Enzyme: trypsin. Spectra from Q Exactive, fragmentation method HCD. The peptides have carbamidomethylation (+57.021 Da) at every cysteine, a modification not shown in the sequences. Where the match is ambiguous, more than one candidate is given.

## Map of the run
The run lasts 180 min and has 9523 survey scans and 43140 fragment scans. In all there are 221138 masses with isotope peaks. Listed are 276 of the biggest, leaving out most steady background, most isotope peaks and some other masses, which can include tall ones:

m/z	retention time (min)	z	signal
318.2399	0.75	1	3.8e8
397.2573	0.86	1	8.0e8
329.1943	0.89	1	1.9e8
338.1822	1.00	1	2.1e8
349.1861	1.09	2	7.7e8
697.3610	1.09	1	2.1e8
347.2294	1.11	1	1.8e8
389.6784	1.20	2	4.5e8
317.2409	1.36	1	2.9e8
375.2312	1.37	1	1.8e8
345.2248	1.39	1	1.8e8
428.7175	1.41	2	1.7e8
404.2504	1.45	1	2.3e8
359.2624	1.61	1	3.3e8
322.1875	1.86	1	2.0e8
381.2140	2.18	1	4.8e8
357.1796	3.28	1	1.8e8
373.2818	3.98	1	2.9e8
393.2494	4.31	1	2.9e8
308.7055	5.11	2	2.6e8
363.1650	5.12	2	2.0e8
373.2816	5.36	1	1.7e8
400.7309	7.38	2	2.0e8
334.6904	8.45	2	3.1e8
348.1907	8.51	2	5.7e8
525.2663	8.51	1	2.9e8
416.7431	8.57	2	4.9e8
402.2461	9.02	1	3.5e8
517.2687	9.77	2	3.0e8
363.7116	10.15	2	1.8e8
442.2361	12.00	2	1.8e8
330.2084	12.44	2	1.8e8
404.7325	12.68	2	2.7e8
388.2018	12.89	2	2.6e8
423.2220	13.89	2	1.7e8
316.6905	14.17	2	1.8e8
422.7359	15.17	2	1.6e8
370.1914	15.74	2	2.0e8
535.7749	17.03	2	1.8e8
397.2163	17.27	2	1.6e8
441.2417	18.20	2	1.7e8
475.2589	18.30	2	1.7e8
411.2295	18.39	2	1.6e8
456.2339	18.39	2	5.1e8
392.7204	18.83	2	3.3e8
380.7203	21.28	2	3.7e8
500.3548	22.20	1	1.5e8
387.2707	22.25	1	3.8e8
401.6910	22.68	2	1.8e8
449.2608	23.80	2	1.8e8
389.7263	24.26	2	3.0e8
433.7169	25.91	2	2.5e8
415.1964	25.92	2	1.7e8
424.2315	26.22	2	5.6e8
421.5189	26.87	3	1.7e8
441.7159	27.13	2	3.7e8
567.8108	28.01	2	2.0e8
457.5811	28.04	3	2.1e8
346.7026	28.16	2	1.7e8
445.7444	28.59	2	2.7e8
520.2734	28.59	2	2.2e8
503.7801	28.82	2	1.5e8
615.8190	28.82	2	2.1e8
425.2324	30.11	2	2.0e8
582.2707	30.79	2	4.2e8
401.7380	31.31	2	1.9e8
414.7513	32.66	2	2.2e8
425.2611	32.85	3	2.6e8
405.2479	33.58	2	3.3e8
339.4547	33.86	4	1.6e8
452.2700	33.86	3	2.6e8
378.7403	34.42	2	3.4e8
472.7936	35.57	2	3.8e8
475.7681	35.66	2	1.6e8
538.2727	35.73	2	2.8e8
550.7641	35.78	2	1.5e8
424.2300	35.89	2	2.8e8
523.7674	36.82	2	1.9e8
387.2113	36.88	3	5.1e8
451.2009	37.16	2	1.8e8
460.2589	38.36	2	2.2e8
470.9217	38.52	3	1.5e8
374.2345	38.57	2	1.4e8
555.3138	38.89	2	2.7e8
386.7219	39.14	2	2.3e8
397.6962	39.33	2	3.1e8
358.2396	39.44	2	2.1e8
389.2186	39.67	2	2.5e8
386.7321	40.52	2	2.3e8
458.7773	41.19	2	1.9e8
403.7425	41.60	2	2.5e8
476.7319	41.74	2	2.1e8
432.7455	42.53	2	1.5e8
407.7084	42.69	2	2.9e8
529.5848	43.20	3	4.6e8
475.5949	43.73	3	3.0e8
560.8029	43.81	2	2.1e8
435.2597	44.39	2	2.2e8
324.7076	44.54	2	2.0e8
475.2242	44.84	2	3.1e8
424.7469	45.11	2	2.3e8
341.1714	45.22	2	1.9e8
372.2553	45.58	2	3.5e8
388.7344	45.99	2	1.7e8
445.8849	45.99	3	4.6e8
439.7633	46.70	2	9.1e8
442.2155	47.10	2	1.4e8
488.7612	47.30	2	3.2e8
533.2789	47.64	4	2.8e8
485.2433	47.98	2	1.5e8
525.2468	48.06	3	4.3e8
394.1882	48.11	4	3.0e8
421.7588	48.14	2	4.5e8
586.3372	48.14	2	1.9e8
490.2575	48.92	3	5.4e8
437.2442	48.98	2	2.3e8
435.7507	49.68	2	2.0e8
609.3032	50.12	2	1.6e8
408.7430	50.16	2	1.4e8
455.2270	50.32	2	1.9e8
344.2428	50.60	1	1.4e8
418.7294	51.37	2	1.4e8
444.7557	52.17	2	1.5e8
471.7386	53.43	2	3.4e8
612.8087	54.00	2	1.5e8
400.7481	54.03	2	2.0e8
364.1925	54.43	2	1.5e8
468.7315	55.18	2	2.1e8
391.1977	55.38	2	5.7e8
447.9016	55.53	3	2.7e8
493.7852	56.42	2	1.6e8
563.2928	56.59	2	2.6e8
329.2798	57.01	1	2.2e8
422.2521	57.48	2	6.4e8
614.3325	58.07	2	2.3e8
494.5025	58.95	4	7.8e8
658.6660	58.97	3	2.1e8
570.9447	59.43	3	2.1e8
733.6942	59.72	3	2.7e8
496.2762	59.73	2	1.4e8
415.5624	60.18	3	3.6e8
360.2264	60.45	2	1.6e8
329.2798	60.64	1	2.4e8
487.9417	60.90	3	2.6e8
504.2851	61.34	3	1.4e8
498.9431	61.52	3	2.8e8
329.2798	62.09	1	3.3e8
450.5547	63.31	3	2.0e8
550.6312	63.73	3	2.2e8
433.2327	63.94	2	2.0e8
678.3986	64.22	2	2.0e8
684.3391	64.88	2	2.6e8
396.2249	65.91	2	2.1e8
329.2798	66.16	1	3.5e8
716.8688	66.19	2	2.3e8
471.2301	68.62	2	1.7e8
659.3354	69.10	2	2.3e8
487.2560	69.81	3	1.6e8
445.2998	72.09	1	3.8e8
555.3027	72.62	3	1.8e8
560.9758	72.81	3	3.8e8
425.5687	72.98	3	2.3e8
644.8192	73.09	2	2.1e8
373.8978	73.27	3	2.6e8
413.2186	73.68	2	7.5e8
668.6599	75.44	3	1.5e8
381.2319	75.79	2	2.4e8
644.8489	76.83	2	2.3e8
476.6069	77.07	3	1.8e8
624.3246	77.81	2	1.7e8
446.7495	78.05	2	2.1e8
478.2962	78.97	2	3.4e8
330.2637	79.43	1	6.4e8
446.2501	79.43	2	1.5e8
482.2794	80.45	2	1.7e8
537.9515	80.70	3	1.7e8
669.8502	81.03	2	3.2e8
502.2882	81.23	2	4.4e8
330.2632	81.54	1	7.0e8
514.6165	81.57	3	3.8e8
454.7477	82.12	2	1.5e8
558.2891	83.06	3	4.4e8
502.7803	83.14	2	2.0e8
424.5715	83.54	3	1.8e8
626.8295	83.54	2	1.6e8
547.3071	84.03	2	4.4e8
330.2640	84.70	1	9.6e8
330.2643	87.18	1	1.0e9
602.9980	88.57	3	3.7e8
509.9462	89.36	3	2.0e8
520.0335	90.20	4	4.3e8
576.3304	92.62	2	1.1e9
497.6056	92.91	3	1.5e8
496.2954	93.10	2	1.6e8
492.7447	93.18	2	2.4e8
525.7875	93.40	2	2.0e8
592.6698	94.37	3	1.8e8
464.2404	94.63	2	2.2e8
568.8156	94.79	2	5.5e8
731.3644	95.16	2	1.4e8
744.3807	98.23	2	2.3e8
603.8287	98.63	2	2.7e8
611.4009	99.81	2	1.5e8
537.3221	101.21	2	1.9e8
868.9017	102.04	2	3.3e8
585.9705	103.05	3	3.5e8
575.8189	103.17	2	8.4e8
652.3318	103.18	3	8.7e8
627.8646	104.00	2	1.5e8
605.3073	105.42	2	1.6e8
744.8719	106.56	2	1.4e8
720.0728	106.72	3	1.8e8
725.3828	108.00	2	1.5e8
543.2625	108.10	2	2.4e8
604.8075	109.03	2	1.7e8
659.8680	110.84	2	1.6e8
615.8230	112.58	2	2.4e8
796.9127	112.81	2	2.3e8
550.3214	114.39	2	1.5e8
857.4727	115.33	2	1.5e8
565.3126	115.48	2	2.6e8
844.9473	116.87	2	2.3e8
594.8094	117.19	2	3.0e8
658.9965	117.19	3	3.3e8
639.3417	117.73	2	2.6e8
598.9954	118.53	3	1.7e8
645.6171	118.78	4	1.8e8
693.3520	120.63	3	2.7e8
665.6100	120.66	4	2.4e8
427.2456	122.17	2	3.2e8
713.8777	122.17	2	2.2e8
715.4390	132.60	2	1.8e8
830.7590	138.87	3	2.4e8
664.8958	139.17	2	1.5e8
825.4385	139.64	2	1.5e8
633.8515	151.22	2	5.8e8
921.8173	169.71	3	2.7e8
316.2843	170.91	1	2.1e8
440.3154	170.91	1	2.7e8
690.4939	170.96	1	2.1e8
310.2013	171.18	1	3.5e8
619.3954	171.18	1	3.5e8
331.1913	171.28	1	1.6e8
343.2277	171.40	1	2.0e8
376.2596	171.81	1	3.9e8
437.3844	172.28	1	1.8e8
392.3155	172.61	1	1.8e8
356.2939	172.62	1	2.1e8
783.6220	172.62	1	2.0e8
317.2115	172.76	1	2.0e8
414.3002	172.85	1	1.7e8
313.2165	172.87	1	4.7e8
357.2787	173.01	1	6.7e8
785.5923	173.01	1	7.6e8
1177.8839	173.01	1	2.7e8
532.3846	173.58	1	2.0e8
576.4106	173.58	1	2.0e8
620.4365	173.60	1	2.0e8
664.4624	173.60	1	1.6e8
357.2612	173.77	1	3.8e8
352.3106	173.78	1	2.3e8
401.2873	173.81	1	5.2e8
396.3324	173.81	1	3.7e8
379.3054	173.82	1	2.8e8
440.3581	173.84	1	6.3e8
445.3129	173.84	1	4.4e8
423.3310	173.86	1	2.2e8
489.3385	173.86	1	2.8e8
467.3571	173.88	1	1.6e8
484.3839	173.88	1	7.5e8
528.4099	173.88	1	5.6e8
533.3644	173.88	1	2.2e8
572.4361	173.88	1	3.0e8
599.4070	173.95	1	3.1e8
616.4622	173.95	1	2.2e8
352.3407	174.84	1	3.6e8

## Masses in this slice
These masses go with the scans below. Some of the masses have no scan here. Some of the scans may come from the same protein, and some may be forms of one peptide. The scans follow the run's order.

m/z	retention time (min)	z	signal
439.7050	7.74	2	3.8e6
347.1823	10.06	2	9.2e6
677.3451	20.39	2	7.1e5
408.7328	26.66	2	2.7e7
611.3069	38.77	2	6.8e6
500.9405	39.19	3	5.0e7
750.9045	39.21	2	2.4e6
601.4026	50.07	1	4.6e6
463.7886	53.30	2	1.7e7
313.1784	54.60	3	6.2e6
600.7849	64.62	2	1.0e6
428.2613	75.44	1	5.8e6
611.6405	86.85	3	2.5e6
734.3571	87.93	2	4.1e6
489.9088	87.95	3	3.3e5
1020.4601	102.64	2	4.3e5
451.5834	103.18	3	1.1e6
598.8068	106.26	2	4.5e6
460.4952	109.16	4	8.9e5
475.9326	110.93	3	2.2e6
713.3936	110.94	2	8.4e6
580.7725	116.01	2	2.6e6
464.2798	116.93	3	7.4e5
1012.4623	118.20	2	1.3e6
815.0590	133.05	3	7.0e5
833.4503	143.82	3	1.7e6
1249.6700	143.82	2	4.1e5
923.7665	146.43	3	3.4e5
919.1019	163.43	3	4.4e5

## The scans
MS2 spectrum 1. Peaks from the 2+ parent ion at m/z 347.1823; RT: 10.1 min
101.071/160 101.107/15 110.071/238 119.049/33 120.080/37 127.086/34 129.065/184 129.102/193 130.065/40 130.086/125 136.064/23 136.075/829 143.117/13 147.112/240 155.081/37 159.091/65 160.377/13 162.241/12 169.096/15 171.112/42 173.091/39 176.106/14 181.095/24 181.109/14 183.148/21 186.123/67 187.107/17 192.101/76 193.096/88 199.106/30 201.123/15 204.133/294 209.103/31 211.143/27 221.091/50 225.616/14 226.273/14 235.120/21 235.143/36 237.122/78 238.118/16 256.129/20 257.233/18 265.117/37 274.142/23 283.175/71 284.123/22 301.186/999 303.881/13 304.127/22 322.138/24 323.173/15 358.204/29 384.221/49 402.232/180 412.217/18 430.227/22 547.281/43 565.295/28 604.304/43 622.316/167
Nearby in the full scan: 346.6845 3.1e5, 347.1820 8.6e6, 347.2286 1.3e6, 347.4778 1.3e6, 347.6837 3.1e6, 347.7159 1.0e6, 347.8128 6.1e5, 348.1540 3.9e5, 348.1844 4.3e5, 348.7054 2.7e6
Possible identities: {"AGYTPGK": "98%"}
Assignments: 147.112 = y1, 204.133 = y2, 301.186 = y3, 402.232 = y4, 565.295 = y5, 622.316 = y6, 129.065 = b2, 129.102 = y1-H2O, 130.086 = y1-NH3, 186.123 = y2-H2O, 187.107 = y2-NH3, 283.175 = y3-H2O, 384.221 = y4-H2O, 547.281 = y5-H2O, 274.142 = y5-H2O 2+, 604.304 = y6-H2O, 101.071 = a2, 127.086 = int(PG-CO), 155.081 = int(PG), 171.112 = int(TP-CO), 181.095 = int(TP-H2O), 193.096 = int(GY-CO), 199.106 = int(TP), 221.091 = int(GY), 237.122 = int(YT-CO), 238.118 = int(TPG-H2O), 256.129 = int(TPG), 265.117 = int(YT), 304.127 = int(GYT-H2O), 322.138 = int(GYT), 101.107 = immonium K, 136.075 = immonium Y

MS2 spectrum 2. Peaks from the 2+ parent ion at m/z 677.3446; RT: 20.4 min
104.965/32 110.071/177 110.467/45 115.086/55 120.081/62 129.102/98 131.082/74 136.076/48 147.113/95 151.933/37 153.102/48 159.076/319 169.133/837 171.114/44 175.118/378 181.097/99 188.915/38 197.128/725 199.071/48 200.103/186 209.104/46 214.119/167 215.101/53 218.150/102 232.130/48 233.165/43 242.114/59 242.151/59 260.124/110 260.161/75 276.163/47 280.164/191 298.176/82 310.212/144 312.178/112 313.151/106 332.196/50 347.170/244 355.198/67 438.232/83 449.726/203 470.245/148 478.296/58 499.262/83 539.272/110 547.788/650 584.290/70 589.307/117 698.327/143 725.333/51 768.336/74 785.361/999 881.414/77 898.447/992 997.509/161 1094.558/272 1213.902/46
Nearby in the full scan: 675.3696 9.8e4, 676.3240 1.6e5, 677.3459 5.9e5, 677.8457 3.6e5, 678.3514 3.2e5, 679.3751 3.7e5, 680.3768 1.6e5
Possible identities: {"TGTPVISNNSAHR": "99%"}
Assignments: 175.118 = y1, 312.178 = y2, 470.245 = y4, 584.290 = y5, 698.327 = y6, 785.361 = y7, 898.447 = y8, 449.726 = y8 2+, 997.509 = y9, 499.262 = y9 2+, 1094.558 = y10, 547.788 = y10 2+, 159.076 = b2, 260.124 = b3, 768.336 = y7-NH3, 881.414 = y8-NH3, 539.272 = y10-NH3 2+, 589.307 = y11-H2O 2+, 242.114 = b3-H2O, 438.232 = b5-H2O, 131.082 = a2, 232.130 = a3, 169.133 = int(PV-CO), 197.128 = int(PV), 209.104 = int(AH), 280.164 = int(TPV-H2O), 298.176 = int(TPV), 310.212 = int(PVI), 355.198 = int(GTPV), 110.071 = immonium H

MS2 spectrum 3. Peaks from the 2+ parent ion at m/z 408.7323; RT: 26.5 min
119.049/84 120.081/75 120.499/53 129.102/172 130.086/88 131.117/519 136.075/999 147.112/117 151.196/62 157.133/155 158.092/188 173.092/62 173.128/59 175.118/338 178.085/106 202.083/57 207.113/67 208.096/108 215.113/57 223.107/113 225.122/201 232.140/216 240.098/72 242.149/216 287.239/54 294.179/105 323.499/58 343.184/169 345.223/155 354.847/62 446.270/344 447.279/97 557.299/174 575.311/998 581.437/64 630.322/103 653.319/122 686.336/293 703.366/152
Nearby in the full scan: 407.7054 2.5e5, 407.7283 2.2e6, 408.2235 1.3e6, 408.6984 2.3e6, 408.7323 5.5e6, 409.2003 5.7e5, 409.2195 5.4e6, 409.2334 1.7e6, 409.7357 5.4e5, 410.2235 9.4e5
Possible identities: {"LQETLGR": "99%"}
Assignments: 175.118 = y1, 232.140 = y2, 345.223 = y3, 446.270 = y4, 575.311 = y5, 703.366 = y6, 242.149 = b2, 158.092 = y1-NH3, 215.113 = y2-NH3, 557.299 = y5-H2O, 686.336 = y6-NH3, 343.184 = y6-H2O 2+, 225.122 = b2-NH3

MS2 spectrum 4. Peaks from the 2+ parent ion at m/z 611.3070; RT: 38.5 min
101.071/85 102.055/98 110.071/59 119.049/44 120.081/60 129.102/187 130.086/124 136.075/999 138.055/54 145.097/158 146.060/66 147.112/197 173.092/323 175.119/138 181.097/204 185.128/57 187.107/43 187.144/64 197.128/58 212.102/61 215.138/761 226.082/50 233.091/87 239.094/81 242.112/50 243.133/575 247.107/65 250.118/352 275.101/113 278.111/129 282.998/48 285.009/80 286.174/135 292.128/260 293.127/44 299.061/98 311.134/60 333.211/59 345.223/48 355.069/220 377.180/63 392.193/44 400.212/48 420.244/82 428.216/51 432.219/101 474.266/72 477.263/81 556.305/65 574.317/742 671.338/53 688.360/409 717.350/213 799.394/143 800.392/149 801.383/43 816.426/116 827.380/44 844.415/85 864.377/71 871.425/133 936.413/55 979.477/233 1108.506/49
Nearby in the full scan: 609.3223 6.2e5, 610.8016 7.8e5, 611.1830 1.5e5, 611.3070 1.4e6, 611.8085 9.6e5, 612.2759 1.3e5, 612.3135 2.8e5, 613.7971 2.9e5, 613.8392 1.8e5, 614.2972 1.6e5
Possible identities: {"LEYQNPGSSVK": "99%"}
Assignments: 147.112 = y1, 333.211 = y3, 420.244 = y4, 477.263 = y5, 574.317 = y6, 688.360 = y7, 979.477 = y9, 243.133 = b2, 129.102 = y1-H2O, 130.086 = y1-NH3, 556.305 = y6-H2O, 671.338 = y7-NH3, 799.394 = y8-NH3, 215.138 = a2, 187.107 = int(SV), 212.102 = int(NP), 242.112 = int(PGS), 292.128 = int(YQ), 101.071 = immonium Q, 102.055 = immonium E, 136.075 = immonium Y

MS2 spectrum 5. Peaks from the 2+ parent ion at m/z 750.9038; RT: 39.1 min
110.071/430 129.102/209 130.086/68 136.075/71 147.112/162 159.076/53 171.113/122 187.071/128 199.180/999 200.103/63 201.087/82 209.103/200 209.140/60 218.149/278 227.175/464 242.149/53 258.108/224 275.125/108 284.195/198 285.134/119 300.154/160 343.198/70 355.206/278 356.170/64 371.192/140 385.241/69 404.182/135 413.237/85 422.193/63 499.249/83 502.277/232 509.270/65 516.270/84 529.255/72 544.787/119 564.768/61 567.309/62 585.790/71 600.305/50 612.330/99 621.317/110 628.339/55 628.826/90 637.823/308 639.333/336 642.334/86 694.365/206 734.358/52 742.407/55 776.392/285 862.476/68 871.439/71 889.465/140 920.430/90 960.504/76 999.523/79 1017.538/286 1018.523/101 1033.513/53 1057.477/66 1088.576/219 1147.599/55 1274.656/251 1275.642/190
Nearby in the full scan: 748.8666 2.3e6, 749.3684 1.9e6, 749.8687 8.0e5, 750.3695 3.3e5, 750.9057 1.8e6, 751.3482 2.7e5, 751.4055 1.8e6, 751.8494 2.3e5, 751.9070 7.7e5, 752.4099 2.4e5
Possible identities: {"ILGEAGAIHHFHAK": "99%"}
Assignments: 147.112 = y1, 218.149 = y2, 355.206 = y3, 502.277 = y4, 639.333 = y5, 776.392 = y6, 889.465 = y7, 960.504 = y8, 1017.538 = y9, 509.270 = y9 2+, 1088.576 = y10, 544.787 = y10 2+, 1274.656 = y12, 637.823 = y12 2+, 694.365 = y13 2+, 227.175 = b2, 284.195 = b3, 413.237 = b4, 612.330 = b7, 862.476 = b9, 999.523 = b10, 642.334 = b12 2+, 129.102 = y1-H2O, 130.086 = y1-NH3, 600.305 = y11-H2O 2+, 628.826 = y12-H2O 2+, 199.180 = a2, 385.241 = a4, 159.076 = int(GE-CO), 171.113 = int(LG), 187.071 = int(GE), 200.103 = int(AGA), 201.087 = int(EA), 209.103 = int(HA), 242.149 = int(GAI), 258.108 = int(GEA), 275.125 = int(HH), 285.134 = int(HF), 300.154 = int(LGE), 356.170 = int(FHA), 371.192 = int(LGEA), 422.193 = int(HHF), 110.071 = immonium H

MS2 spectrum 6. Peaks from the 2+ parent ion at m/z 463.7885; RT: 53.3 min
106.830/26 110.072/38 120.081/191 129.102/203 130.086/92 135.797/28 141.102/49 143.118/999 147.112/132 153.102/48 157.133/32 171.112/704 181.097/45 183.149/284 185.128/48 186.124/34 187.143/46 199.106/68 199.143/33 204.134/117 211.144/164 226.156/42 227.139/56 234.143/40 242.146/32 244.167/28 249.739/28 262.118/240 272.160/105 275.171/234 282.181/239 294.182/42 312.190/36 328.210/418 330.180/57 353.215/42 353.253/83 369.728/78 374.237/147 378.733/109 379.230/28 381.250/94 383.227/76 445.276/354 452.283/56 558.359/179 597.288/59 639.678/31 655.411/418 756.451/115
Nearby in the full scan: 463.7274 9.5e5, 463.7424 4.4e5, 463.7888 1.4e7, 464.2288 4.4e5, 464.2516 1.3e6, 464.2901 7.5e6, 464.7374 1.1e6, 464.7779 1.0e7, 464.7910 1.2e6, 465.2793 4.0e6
Possible identities: {"GITPIAVAGK": "99%"}
Assignments: 147.112 = y1, 204.134 = y2, 275.171 = y3, 374.237 = y4, 445.276 = y5, 558.359 = y6, 655.411 = y7, 328.210 = y7 2+, 756.451 = y8, 378.733 = y8 2+, 171.112 = b2, 272.160 = b3, 129.102 = y1-H2O, 130.086 = y1-NH3, 186.124 = y2-H2O, 369.728 = y8-H2O 2+, 153.102 = b2-H2O, 143.118 = a2, 244.167 = a3, 157.133 = int(IA-CO), 181.097 = int(TP-H2O), 183.149 = int(PI-CO), 185.128 = int(IA), 199.106 = int(TP), 211.144 = int(PI), 282.181 = int(PIA), 294.182 = int(ITP-H2O), 312.190 = int(ITP), 381.250 = int(PIAV), 383.227 = int(TPIA), 452.283 = int(PIAVA)

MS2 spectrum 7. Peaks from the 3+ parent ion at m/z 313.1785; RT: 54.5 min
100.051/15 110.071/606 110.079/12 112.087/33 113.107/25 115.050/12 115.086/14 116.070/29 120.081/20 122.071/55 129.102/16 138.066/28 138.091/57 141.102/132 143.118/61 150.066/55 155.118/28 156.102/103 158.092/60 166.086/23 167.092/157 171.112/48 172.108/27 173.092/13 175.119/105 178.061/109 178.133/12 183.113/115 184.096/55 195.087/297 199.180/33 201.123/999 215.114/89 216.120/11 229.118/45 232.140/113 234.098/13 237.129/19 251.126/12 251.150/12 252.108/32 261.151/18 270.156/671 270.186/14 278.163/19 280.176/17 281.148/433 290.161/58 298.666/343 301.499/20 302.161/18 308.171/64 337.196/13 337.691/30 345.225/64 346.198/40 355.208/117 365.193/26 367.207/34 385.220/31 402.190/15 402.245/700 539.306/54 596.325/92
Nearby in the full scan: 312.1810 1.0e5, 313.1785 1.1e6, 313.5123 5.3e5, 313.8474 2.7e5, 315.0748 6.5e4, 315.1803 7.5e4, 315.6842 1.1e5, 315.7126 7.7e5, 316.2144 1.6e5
Possible identities: not identified

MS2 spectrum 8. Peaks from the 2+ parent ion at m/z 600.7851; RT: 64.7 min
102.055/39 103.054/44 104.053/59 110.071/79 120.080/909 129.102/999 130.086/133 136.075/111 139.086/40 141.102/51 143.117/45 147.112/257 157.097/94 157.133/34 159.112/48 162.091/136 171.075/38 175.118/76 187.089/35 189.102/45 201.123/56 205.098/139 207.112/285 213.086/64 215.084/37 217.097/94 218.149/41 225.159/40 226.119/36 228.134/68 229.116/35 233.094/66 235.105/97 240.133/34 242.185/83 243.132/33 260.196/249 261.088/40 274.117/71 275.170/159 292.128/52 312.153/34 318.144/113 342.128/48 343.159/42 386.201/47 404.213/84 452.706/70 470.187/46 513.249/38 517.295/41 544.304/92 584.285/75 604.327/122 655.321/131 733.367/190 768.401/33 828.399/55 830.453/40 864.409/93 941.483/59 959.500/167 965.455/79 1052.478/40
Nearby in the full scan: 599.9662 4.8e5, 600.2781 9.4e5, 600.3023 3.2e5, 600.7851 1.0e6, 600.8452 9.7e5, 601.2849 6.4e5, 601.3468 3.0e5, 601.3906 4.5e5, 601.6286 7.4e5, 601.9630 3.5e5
Possible identities: {"FATM(+15.99)ESLEGAK picked at isotope +1": "99%"}
Assignments: 147.112 = y1, 218.149 = y2, 275.170 = y3, 404.213 = y4, 517.295 = y5, 604.327 = y6, 733.367 = y7, 1052.478 = y10, 129.102 = y1-H2O, 130.086 = y1-NH3, 201.123 = y2-NH3, 386.201 = y4-H2O, 102.055 = immonium E, 104.053 = immonium M, 120.080 = immonium F

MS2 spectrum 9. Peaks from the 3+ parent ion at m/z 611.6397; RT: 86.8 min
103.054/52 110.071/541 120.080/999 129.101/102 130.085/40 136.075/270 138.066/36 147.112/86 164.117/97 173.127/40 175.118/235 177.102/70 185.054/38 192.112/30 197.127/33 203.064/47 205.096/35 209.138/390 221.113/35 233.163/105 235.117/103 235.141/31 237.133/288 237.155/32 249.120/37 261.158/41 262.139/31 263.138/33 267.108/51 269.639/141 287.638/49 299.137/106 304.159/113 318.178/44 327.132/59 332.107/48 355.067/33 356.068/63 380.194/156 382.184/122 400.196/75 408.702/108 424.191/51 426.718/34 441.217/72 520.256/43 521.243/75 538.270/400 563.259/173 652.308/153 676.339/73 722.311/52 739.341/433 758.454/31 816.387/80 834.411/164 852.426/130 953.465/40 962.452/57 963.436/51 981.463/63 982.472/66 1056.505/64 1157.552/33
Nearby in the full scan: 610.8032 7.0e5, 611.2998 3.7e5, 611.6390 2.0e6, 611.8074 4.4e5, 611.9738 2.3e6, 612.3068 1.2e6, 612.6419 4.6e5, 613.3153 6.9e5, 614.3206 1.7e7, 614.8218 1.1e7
Possible identities: {"HVYYLTGFLSNPHER": "99%"}
Assignments: 175.118 = y1, 304.159 = y2, 441.217 = y3, 221.113 = y3 2+, 538.270 = y4, 269.639 = y4 2+, 652.308 = y5, 739.341 = y6, 852.426 = y7, 426.718 = y7 2+, 1056.505 = y9, 1157.552 = y10, 237.133 = b2, 400.196 = b3, 563.259 = b4, 676.339 = b5, 834.411 = b7, 981.463 = b8, 424.191 = y3-NH3, 520.256 = y4-H2O, 521.243 = y4-NH3, 722.311 = y6-NH3, 982.472 = y8-NH3, 382.184 = b3-H2O, 380.194 = b6-H2O 2+, 816.387 = b7-H2O, 408.702 = b7-H2O 2+, 209.138 = a2, 177.102 = int(GF-CO), 205.096 = int(GF), 233.163 = int(FL-CO), 235.117 = int(PH), 235.141 = int(VY-CO), 261.158 = int(FL), 263.138 = int(VY), 267.108 = int(HE), 299.137 = int(YY-CO), 318.178 = int(GFL), 327.132 = int(YY), 110.071 = immonium H, 120.080 = immonium F, 136.075 = immonium Y

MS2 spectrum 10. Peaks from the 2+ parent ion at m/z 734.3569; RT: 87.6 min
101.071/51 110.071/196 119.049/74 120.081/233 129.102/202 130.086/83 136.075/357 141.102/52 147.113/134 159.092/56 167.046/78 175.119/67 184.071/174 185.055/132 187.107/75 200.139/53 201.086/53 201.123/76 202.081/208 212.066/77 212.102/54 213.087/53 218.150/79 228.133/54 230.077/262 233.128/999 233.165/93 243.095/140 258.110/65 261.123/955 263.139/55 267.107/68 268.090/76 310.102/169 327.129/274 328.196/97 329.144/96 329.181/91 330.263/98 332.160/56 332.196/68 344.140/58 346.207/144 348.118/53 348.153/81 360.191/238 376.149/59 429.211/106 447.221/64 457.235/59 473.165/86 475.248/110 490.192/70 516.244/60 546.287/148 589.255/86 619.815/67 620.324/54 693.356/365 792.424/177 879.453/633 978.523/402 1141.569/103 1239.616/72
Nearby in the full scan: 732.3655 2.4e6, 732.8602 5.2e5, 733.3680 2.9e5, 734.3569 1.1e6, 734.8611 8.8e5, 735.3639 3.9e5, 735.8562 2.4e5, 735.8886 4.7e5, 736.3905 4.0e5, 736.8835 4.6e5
Possible identities: {"NDPYVSVFAEQAK": "99%"}
Assignments: 147.113 = y1, 218.150 = y2, 346.207 = y3, 475.248 = y4, 546.287 = y5, 693.356 = y6, 792.424 = y7, 879.453 = y8, 978.523 = y9, 619.815 = y11 2+, 230.077 = b2, 327.129 = b3, 490.192 = b4, 589.255 = b5, 129.102 = y1-H2O, 130.086 = y1-NH3, 200.139 = y2-H2O, 201.123 = y2-NH3, 328.196 = y3-H2O, 329.181 = y3-NH3, 457.235 = y4-H2O, 212.066 = b2-H2O, 310.102 = b3-NH3, 473.165 = b4-NH3, 202.081 = a2, 187.107 = int(VS), 201.086 = int(AE), 213.087 = int(DP), 233.128 = int(PY-CO), 258.110 = int(EQ), 261.123 = int(PY), 263.139 = int(YV), 329.144 = int(AEQ), 348.153 = int(FAE), 360.191 = int(PYV), 376.149 = int(DPY), 447.221 = int(PYVS), 101.071 = immonium Q, 120.081 = immonium F, 136.075 = immonium Y

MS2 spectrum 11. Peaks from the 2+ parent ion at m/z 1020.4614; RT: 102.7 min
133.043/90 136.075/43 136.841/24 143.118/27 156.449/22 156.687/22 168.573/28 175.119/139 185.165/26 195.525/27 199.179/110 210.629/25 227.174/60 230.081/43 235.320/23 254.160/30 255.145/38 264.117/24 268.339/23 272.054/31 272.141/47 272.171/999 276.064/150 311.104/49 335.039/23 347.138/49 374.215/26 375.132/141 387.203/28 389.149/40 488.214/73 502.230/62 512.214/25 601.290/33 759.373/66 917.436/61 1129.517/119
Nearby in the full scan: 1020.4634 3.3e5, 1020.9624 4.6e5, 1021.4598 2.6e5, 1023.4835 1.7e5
Possible identities: {"LICDVYM(+15.99)PDGTPFAGDPR": "99%"}
Assignments: 175.119 = y1, 272.171 = y2, 759.373 = y7, 917.436 = y9, 1129.517 = y11, 227.174 = b2, 387.203 = b3, 502.230 = b4, 601.290 = b5, 254.160 = y2-H2O, 255.145 = y2-NH3, 199.179 = a2, 276.064 = int(CD), 311.104 = int(YM(+15.99)), 375.132 = int(CDV), 389.149 = int(ICD), 488.214 = int(ICDV), 133.043 = immonium C(cam), 136.075 = immonium Y

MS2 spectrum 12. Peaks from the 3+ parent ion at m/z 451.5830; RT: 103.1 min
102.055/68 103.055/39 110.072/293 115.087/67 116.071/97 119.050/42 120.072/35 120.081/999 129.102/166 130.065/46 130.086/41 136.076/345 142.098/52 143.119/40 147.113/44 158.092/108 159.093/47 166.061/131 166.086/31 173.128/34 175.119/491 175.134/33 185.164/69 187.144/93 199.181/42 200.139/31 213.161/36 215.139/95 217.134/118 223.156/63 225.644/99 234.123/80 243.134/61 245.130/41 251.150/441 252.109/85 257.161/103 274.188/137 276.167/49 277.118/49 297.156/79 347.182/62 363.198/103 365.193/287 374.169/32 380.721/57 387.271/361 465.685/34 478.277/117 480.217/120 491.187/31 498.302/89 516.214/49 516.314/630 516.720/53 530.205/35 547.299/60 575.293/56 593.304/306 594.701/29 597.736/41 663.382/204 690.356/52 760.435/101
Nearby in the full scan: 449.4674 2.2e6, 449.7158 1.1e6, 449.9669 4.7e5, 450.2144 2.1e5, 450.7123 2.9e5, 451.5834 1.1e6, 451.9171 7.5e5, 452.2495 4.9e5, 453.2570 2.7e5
Possible identities: {"IHNIDPFELVR": "99%"}
Assignments: 175.119 = y1, 274.188 = y2, 387.271 = y3, 516.314 = y4, 663.382 = y5, 760.435 = y6, 380.721 = y6 2+, 251.150 = b2, 365.193 = b3, 478.277 = b4, 593.304 = b5, 297.156 = b5 2+, 690.356 = b6, 158.092 = y1-NH3, 257.161 = y2-NH3, 498.302 = y4-H2O, 347.182 = b3-H2O, 575.293 = b5-H2O, 223.156 = a2, 185.164 = int(LV-CO), 213.161 = int(LV), 215.139 = int(EL-CO), 217.134 = int(PF-CO), 243.134 = int(EL), 245.130 = int(PF), 252.109 = int(HN), 277.118 = int(FE), 374.169 = int(PFE), 480.217 = int(HNID), 102.055 = immonium E, 110.072 = immonium H, 120.081 = immonium F

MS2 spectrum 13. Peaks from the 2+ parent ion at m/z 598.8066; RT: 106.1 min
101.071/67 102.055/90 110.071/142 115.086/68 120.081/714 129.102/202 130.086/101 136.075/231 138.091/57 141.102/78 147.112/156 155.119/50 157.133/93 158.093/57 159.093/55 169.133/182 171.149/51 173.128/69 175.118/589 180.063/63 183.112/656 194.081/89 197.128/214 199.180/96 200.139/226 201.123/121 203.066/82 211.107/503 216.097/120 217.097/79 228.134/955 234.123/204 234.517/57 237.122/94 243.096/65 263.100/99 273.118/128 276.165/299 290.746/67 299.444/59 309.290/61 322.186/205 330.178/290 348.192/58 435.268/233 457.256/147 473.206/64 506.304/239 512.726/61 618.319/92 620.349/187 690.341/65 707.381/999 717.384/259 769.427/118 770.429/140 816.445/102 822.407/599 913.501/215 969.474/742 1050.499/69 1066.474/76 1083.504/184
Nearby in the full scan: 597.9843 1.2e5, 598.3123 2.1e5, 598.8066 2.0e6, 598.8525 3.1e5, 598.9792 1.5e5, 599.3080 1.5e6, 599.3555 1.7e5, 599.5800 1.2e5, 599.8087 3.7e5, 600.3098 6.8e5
Possible identities: {"LNFDSNALFR": "99%"}
Assignments: 175.118 = y1, 322.186 = y2, 435.268 = y3, 506.304 = y4, 620.349 = y5, 707.381 = y6, 822.407 = y7, 969.474 = y8, 228.134 = b2, 158.093 = y1-NH3, 211.107 = b2-NH3, 473.206 = b4-NH3, 200.139 = a2, 203.066 = int(DS), 263.100 = int(FD), 273.118 = int(SNA), 120.081 = immonium F

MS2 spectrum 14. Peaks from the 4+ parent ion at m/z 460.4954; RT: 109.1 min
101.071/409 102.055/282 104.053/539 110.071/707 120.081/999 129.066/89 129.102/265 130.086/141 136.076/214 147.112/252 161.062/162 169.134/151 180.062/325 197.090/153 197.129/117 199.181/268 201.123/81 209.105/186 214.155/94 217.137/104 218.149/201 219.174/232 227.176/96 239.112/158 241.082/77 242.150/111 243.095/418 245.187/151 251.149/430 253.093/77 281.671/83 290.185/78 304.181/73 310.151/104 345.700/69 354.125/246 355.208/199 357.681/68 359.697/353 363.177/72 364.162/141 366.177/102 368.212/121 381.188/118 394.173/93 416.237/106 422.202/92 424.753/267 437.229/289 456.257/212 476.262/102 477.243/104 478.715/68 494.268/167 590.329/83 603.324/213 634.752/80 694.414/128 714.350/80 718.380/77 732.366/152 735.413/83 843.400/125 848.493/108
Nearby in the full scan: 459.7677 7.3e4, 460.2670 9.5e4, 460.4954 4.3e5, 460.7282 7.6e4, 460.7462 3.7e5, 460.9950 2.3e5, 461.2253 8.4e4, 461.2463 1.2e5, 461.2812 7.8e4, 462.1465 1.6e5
Possible identities: {"KDHLLQLMQEFTHAK": "99%"}
Assignments: 147.112 = y1, 218.149 = y2, 355.208 = y3, 456.257 = y4, 603.324 = y5, 732.366 = y6, 381.188 = b3, 494.268 = b4, 304.181 = b5 2+, 735.413 = b6, 368.212 = b6 2+, 848.493 = b7, 424.753 = b7 2+, 129.102 = y1-H2O, 130.086 = y1-NH3, 201.123 = y2-NH3, 714.350 = y6-H2O, 357.681 = y6-H2O 2+, 843.400 = y7-NH3, 422.202 = y7-NH3 2+, 363.177 = b3-H2O, 364.162 = b3-NH3, 476.262 = b4-H2O, 477.243 = b4-NH3, 590.329 = b5-NH3, 718.380 = b6-NH3, 359.697 = b6-NH3 2+, 416.237 = b7-NH3 2+, 199.181 = int(LL-CO), 209.105 = int(HA), 214.155 = int(LQ-CO), 227.176 = int(LL), 239.112 = int(TH), 242.150 = int(LQ), 251.149 = int(HL), 253.093 = int(DH), 310.151 = int(THA), 366.177 = int(DHL), 101.071 = immonium Q, 102.055 = immonium E, 104.053 = immonium M, 110.071 = immonium H, 120.081 = immonium F

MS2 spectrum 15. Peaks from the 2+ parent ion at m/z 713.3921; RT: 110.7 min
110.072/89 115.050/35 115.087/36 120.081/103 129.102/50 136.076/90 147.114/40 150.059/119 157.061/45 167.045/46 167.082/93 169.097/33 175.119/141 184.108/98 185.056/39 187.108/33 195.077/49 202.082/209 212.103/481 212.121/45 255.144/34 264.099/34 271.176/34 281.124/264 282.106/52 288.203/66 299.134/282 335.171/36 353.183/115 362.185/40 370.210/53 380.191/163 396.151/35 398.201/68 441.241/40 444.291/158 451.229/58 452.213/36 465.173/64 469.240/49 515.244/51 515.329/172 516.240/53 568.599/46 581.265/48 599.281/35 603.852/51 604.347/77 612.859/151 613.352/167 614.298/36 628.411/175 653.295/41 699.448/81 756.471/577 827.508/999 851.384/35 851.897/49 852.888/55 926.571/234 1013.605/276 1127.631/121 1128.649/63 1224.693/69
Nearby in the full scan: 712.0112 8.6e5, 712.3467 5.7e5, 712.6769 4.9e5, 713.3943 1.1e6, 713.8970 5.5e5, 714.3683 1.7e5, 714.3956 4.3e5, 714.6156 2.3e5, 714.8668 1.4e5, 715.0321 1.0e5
Possible identities: {"SNPNSVAGALAGVLR": "99%"}
Assignments: 175.119 = y1, 288.203 = y2, 444.291 = y4, 515.329 = y5, 628.411 = y6, 699.448 = y7, 756.471 = y8, 827.508 = y9, 926.571 = y10, 1013.605 = y11, 1224.693 = y13, 612.859 = y13 2+, 202.082 = b2, 299.134 = b3, 599.281 = b6, 271.176 = y2-NH3, 603.852 = y13-H2O 2+, 604.347 = y13-NH3 2+, 185.056 = b2-NH3, 281.124 = b3-H2O, 282.106 = b3-NH3, 396.151 = b4-NH3, 581.265 = b6-H2O, 653.295 = b7-NH3, 169.097 = int(SV-H2O), 184.108 = int(NP-CO), 187.108 = int(SV), 212.103 = int(NP), 398.201 = int(PNSV), 469.240 = int(PNSVA)

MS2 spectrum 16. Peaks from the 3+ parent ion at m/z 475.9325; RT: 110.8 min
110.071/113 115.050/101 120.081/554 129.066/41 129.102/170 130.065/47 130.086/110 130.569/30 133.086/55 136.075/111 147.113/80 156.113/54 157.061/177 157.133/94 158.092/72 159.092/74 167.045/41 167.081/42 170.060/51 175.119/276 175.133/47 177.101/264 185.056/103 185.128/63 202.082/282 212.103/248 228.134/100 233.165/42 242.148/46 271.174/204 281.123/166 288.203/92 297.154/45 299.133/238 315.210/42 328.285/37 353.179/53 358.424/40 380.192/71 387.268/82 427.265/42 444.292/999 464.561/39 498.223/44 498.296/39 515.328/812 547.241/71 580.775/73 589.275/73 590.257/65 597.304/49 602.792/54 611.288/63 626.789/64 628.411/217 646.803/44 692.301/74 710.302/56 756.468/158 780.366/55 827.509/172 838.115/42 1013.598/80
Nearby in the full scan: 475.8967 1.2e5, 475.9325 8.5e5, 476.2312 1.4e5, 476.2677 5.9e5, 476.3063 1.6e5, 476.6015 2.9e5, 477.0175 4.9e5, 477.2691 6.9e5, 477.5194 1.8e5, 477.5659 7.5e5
The same neutral mass as scan 15, at another charge and at about the same time. The peaks in common include that scan's y1, y2, y4, y5, y6, y8, y9 and y11.
Possible identities: {"SNPNSVAGALAGVLR": "99%"}
Assignments: 175.119 = y1, 288.203 = y2, 387.268 = y3, 444.292 = y4, 515.328 = y5, 628.411 = y6, 756.468 = y8, 827.509 = y9, 1013.598 = y11, 202.082 = b2, 299.133 = b3, 158.092 = y1-NH3, 271.174 = y2-NH3, 427.265 = y4-NH3, 498.296 = y5-NH3, 185.056 = b2-NH3, 281.123 = b3-H2O, 710.302 = b8-NH3, 780.366 = b9-H2O, 129.066 = int(AG), 157.133 = int(AL-CO), 185.128 = int(AL), 212.103 = int(NP), 228.134 = int(VAG), 242.148 = int(GAL)

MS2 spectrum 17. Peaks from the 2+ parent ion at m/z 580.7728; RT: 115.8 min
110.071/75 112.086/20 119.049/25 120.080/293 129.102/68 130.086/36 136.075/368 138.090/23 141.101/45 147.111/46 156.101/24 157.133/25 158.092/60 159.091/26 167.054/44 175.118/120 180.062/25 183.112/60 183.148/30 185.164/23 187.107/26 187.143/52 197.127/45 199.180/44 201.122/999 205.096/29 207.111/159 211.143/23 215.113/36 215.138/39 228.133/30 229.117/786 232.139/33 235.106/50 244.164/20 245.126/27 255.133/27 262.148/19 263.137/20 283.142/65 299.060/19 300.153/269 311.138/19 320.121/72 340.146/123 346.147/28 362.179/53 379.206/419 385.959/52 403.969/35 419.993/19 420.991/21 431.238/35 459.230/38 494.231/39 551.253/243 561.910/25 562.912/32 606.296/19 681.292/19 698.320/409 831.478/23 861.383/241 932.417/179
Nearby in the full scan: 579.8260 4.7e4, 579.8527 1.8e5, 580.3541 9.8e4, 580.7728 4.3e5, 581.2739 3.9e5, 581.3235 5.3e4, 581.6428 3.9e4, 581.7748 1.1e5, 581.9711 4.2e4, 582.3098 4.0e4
Possible identities: {"DLAYFGDFGR": "99%"}
Assignments: 175.118 = y1, 232.139 = y2, 379.206 = y3, 494.231 = y4, 551.253 = y5, 698.320 = y6, 861.383 = y7, 932.417 = y8, 229.117 = b2, 300.153 = b3, 158.092 = y1-NH3, 215.113 = y2-NH3, 362.179 = y3-NH3, 681.292 = y6-NH3, 201.122 = a2, 205.096 = int(FG), 207.111 = int(AY-CO), 235.106 = int(AY), 283.142 = int(YF-CO), 311.138 = int(YF), 320.121 = int(FGD), 112.086 = immonium R-NH3, 120.080 = immonium F, 136.075 = immonium Y

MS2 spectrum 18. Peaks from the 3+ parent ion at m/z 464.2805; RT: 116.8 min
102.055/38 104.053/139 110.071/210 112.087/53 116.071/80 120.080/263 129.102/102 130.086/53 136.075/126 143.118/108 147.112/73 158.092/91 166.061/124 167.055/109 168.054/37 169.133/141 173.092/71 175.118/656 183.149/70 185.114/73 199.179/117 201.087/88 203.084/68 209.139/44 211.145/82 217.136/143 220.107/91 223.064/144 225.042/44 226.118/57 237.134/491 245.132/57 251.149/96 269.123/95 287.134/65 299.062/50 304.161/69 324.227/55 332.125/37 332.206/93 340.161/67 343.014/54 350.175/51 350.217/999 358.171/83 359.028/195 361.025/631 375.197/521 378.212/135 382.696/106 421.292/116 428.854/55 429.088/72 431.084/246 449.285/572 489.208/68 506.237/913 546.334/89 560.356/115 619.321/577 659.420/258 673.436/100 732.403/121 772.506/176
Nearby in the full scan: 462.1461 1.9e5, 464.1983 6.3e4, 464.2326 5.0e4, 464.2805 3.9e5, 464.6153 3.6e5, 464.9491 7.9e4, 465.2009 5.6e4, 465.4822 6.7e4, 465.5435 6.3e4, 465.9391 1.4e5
Possible identities: none found

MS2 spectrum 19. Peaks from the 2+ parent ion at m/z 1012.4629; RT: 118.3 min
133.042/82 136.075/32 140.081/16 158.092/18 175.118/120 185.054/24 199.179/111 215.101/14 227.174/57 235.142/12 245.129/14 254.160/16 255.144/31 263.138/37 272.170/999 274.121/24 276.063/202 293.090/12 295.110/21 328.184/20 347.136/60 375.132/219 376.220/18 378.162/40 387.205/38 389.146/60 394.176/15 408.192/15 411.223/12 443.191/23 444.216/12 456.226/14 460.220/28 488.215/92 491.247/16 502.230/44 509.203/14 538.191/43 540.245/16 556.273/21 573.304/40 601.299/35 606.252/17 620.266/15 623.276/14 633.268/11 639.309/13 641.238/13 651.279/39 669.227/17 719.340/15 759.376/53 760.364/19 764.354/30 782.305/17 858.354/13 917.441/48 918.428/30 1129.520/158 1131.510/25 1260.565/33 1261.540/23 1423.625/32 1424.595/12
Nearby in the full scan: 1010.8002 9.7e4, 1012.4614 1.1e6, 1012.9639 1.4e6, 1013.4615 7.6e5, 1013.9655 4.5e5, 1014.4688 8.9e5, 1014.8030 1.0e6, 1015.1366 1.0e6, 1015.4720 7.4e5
Against scan 11, the neutral mass is about 16.00 Da lighter. Recurring here: that scan's b3, b4, b5, y1, y2, y7, y9 and y11.
Possible identities: {"LICDVYMPDGTPFAGDPR": "99%"}
Assignments: 175.118 = y1, 272.170 = y2, 444.216 = y4, 759.376 = y7, 917.441 = y9, 1129.520 = y11, 1260.565 = y12, 1423.625 = y13, 227.174 = b2, 387.205 = b3, 502.230 = b4, 601.299 = b5, 764.354 = b6, 158.092 = y1-NH3, 254.160 = y2-H2O, 255.144 = y2-NH3, 199.179 = a2, 573.304 = a5, 215.101 = int(DV), 235.142 = int(VY-CO), 245.129 = int(PF), 263.138 = int(VY), 274.121 = int(IC), 276.063 = int(CD), 295.110 = int(YM), 375.132 = int(CDV), 378.162 = int(DVY), 389.146 = int(ICD), 394.176 = int(VYM), 488.215 = int(ICDV), 509.203 = int(DVYM), 538.191 = int(CDVY), 133.042 = immonium C(cam), 136.075 = immonium Y

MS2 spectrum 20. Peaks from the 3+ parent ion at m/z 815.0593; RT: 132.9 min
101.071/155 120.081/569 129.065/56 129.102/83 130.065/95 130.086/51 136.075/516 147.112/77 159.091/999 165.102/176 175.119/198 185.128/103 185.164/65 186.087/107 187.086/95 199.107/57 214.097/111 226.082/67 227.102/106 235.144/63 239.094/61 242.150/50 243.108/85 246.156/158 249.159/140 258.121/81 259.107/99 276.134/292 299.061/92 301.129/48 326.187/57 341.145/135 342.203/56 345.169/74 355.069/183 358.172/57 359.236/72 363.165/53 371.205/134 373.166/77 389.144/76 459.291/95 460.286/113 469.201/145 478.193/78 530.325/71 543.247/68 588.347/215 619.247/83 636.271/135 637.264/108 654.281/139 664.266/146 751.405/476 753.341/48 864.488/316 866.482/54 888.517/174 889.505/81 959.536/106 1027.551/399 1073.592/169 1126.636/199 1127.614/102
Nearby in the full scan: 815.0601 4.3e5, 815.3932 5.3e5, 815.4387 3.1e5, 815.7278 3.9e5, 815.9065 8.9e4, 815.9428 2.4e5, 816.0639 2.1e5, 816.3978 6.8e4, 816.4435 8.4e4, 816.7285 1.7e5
Possible identities: {"FQSDWPENQGQVYLYQTLAR": "99%"}
Assignments: 175.119 = y1, 246.156 = y2, 359.236 = y3, 460.286 = y4, 588.347 = y5, 751.405 = y6, 864.488 = y7, 1027.551 = y8, 1126.636 = y9, 276.134 = b2, 363.165 = b3, 478.193 = b4, 664.266 = b5, 258.121 = b2-H2O, 259.107 = b2-NH3, 185.128 = int(LA), 186.087 = int(QG), 199.107 = int(PE-CO), 227.102 = int(PE), 243.108 = int(NQ), 341.145 = int(PEN), 389.144 = int(SDW), 469.201 = int(PENQ), 654.281 = int(PENQGQ), 101.071 = immonium Q, 120.081 = immonium F, 136.075 = immonium Y, 159.091 = immonium W

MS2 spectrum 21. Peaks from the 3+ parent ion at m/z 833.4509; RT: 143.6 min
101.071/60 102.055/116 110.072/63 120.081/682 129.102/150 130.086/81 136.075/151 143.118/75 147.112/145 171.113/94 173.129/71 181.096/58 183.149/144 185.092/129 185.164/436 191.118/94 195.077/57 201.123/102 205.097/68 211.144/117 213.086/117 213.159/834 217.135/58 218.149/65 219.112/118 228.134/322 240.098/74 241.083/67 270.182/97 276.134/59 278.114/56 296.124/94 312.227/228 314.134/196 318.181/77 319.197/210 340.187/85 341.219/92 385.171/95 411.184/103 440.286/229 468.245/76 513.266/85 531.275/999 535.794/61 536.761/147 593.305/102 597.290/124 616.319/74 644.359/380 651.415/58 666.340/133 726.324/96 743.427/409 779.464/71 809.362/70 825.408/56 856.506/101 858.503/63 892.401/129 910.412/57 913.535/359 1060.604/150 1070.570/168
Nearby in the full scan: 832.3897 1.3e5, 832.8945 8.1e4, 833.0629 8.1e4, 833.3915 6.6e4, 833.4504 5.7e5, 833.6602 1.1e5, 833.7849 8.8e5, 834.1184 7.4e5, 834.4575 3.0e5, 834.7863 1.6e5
Possible identities: {"VLVQPIEQEETTAFGIVLPDTAK": "99%"}
Assignments: 147.112 = y1, 218.149 = y2, 319.197 = y3, 531.275 = y5, 644.359 = y6, 743.427 = y7, 856.506 = y8, 913.535 = y9, 1060.604 = y10, 213.159 = b2, 312.227 = b3, 440.286 = b4, 779.464 = b7, 129.102 = y1-H2O, 130.086 = y1-NH3, 201.123 = y2-NH3, 513.266 = y5-H2O, 185.164 = a2, 143.118 = int(GI-CO), 171.113 = int(GI), 183.149 = int(PI-CO), 185.092 = int(PD-CO), 191.118 = int(AF-CO), 205.097 = int(FG), 211.144 = int(PI), 213.086 = int(PD), 219.112 = int(AF), 228.134 = int(VQ), 270.182 = int(GIV), 276.134 = int(AFG), 296.124 = int(PDT-H2O), 314.134 = int(PDT), 318.181 = int(FGI), 340.187 = int(PIE), 341.219 = int(LVQ), 385.171 = int(PDTA), 468.245 = int(QPIE), 597.290 = int(PIEQE), 726.324 = int(PIEQEE), 101.071 = immonium Q, 102.055 = immonium E, 120.081 = immonium F

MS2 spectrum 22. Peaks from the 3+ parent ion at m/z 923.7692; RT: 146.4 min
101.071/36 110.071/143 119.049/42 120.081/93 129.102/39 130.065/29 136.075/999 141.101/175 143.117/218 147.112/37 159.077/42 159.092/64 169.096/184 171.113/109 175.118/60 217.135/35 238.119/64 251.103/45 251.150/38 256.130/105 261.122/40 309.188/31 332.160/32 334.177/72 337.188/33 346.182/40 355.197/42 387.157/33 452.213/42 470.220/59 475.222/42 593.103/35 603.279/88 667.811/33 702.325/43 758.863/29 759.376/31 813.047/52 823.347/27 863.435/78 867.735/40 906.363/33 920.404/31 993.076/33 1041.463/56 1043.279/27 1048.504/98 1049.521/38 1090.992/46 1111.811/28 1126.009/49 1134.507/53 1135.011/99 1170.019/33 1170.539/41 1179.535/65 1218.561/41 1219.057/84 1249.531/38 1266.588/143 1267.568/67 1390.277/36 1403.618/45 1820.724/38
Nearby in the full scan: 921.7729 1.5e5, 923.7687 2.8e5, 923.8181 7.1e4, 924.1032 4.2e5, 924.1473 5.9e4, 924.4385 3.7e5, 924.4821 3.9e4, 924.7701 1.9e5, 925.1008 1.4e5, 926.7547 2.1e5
Possible identities: {"GIYPASVDFSTDLHSMGQFIQEGNR": "99%"}
Assignments: 175.118 = y1, 346.182 = y3, 475.222 = y4, 238.119 = y4 2+, 603.279 = y5, 863.435 = y7, 1048.504 = y9, 1179.535 = y10, 1266.588 = y11, 1403.618 = y12, 702.325 = y12 2+, 758.863 = y13 2+, 1041.463 = y18 2+, 1090.992 = y19 2+, 1134.507 = y20 2+, 1170.019 = y21 2+, 1218.561 = y22 2+, 171.113 = b2, 334.177 = b3, 1249.531 = y11-NH3, 1126.009 = y20-NH3 2+, 143.117 = a2, 141.101 = int(PA-CO), 159.077 = int(AS), 169.096 = int(PA), 251.150 = int(LH), 256.130 = int(PAS), 261.122 = int(YP), 332.160 = int(YPA), 355.197 = int(PASV), 470.220 = int(PASVD), 101.071 = immonium Q, 110.071 = immonium H, 120.081 = immonium F, 136.075 = immonium Y, 1135.011 = y20 2+ 13C, 1219.057 = y22 2+ 13C

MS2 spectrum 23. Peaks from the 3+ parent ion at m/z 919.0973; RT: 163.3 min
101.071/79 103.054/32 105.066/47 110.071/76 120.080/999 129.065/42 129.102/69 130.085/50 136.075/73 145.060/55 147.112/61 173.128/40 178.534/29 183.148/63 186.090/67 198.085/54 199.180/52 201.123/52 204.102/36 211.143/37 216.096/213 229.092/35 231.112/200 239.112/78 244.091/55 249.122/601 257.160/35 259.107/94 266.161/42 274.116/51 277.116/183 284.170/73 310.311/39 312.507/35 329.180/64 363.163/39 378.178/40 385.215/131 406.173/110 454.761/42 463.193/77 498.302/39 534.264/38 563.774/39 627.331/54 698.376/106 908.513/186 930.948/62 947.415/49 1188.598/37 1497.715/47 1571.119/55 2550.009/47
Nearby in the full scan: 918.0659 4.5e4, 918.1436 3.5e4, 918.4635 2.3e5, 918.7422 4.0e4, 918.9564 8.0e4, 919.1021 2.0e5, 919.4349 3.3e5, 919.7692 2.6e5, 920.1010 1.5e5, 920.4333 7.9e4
Possible identities: {"EFFGSSQLSQFMDQTNPLAELTHK": "90%"}
Assignments: 147.112 = y1, 284.170 = y2, 385.215 = y3, 498.302 = y4, 698.376 = y6, 908.513 = y8, 454.761 = y8 2+, 1497.715 = y13, 277.116 = b2, 129.102 = y1-H2O, 130.085 = y1-NH3, 266.161 = y2-H2O, 259.107 = b2-H2O, 406.173 = b3-H2O, 463.193 = b4-H2O, 249.122 = a2, 145.060 = int(GS), 173.128 = int(LS-CO), 183.148 = int(PL-CO), 198.085 = int(SQ-H2O), 201.123 = int(LS), 211.143 = int(PL), 216.096 = int(SQ), 239.112 = int(TH), 244.091 = int(DQ), 329.180 = int(SQL), 363.163 = int(SQF), 101.071 = immonium Q, 110.071 = immonium H, 120.080 = immonium F

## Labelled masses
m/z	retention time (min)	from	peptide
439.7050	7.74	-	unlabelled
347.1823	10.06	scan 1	AGYTPGK
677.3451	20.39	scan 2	TGTPVISNNSAHR
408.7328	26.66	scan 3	LQETLGR
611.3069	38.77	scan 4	LEYQNPGSSVK
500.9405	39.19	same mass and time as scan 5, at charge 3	ILGEAGAIHHFHAK
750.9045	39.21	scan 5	ILGEAGAIHHFHAK
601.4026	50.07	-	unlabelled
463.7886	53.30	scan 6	GITPIAVAGK
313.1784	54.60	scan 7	unlabelled
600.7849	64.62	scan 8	FATM(+15.99)ESLEGAK picked at isotope +1
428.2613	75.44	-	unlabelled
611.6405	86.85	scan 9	HVYYLTGFLSNPHER
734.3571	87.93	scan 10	NDPYVSVFAEQAK
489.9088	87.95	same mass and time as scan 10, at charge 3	NDPYVSVFAEQAK
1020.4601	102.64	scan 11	LICDVYM(+15.99)PDGTPFAGDPR
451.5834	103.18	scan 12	IHNIDPFELVR
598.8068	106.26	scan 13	LNFDSNALFR
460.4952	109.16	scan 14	KDHLLQLMQEFTHAK
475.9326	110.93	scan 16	SNPNSVAGALAGVLR
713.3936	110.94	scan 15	SNPNSVAGALAGVLR
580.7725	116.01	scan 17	DLAYFGDFGR
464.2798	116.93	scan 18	unlabelled
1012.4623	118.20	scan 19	LICDVYMPDGTPFAGDPR
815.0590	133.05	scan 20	FQSDWPENQGQVYLYQTLAR
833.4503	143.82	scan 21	VLVQPIEQEETTAFGIVLPDTAK
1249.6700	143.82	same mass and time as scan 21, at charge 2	VLVQPIEQEETTAFGIVLPDTAK
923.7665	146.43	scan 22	GIYPASVDFSTDLHSMGQFIQEGNR
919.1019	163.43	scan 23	EFFGSSQLSQFMDQTNPLAELTHK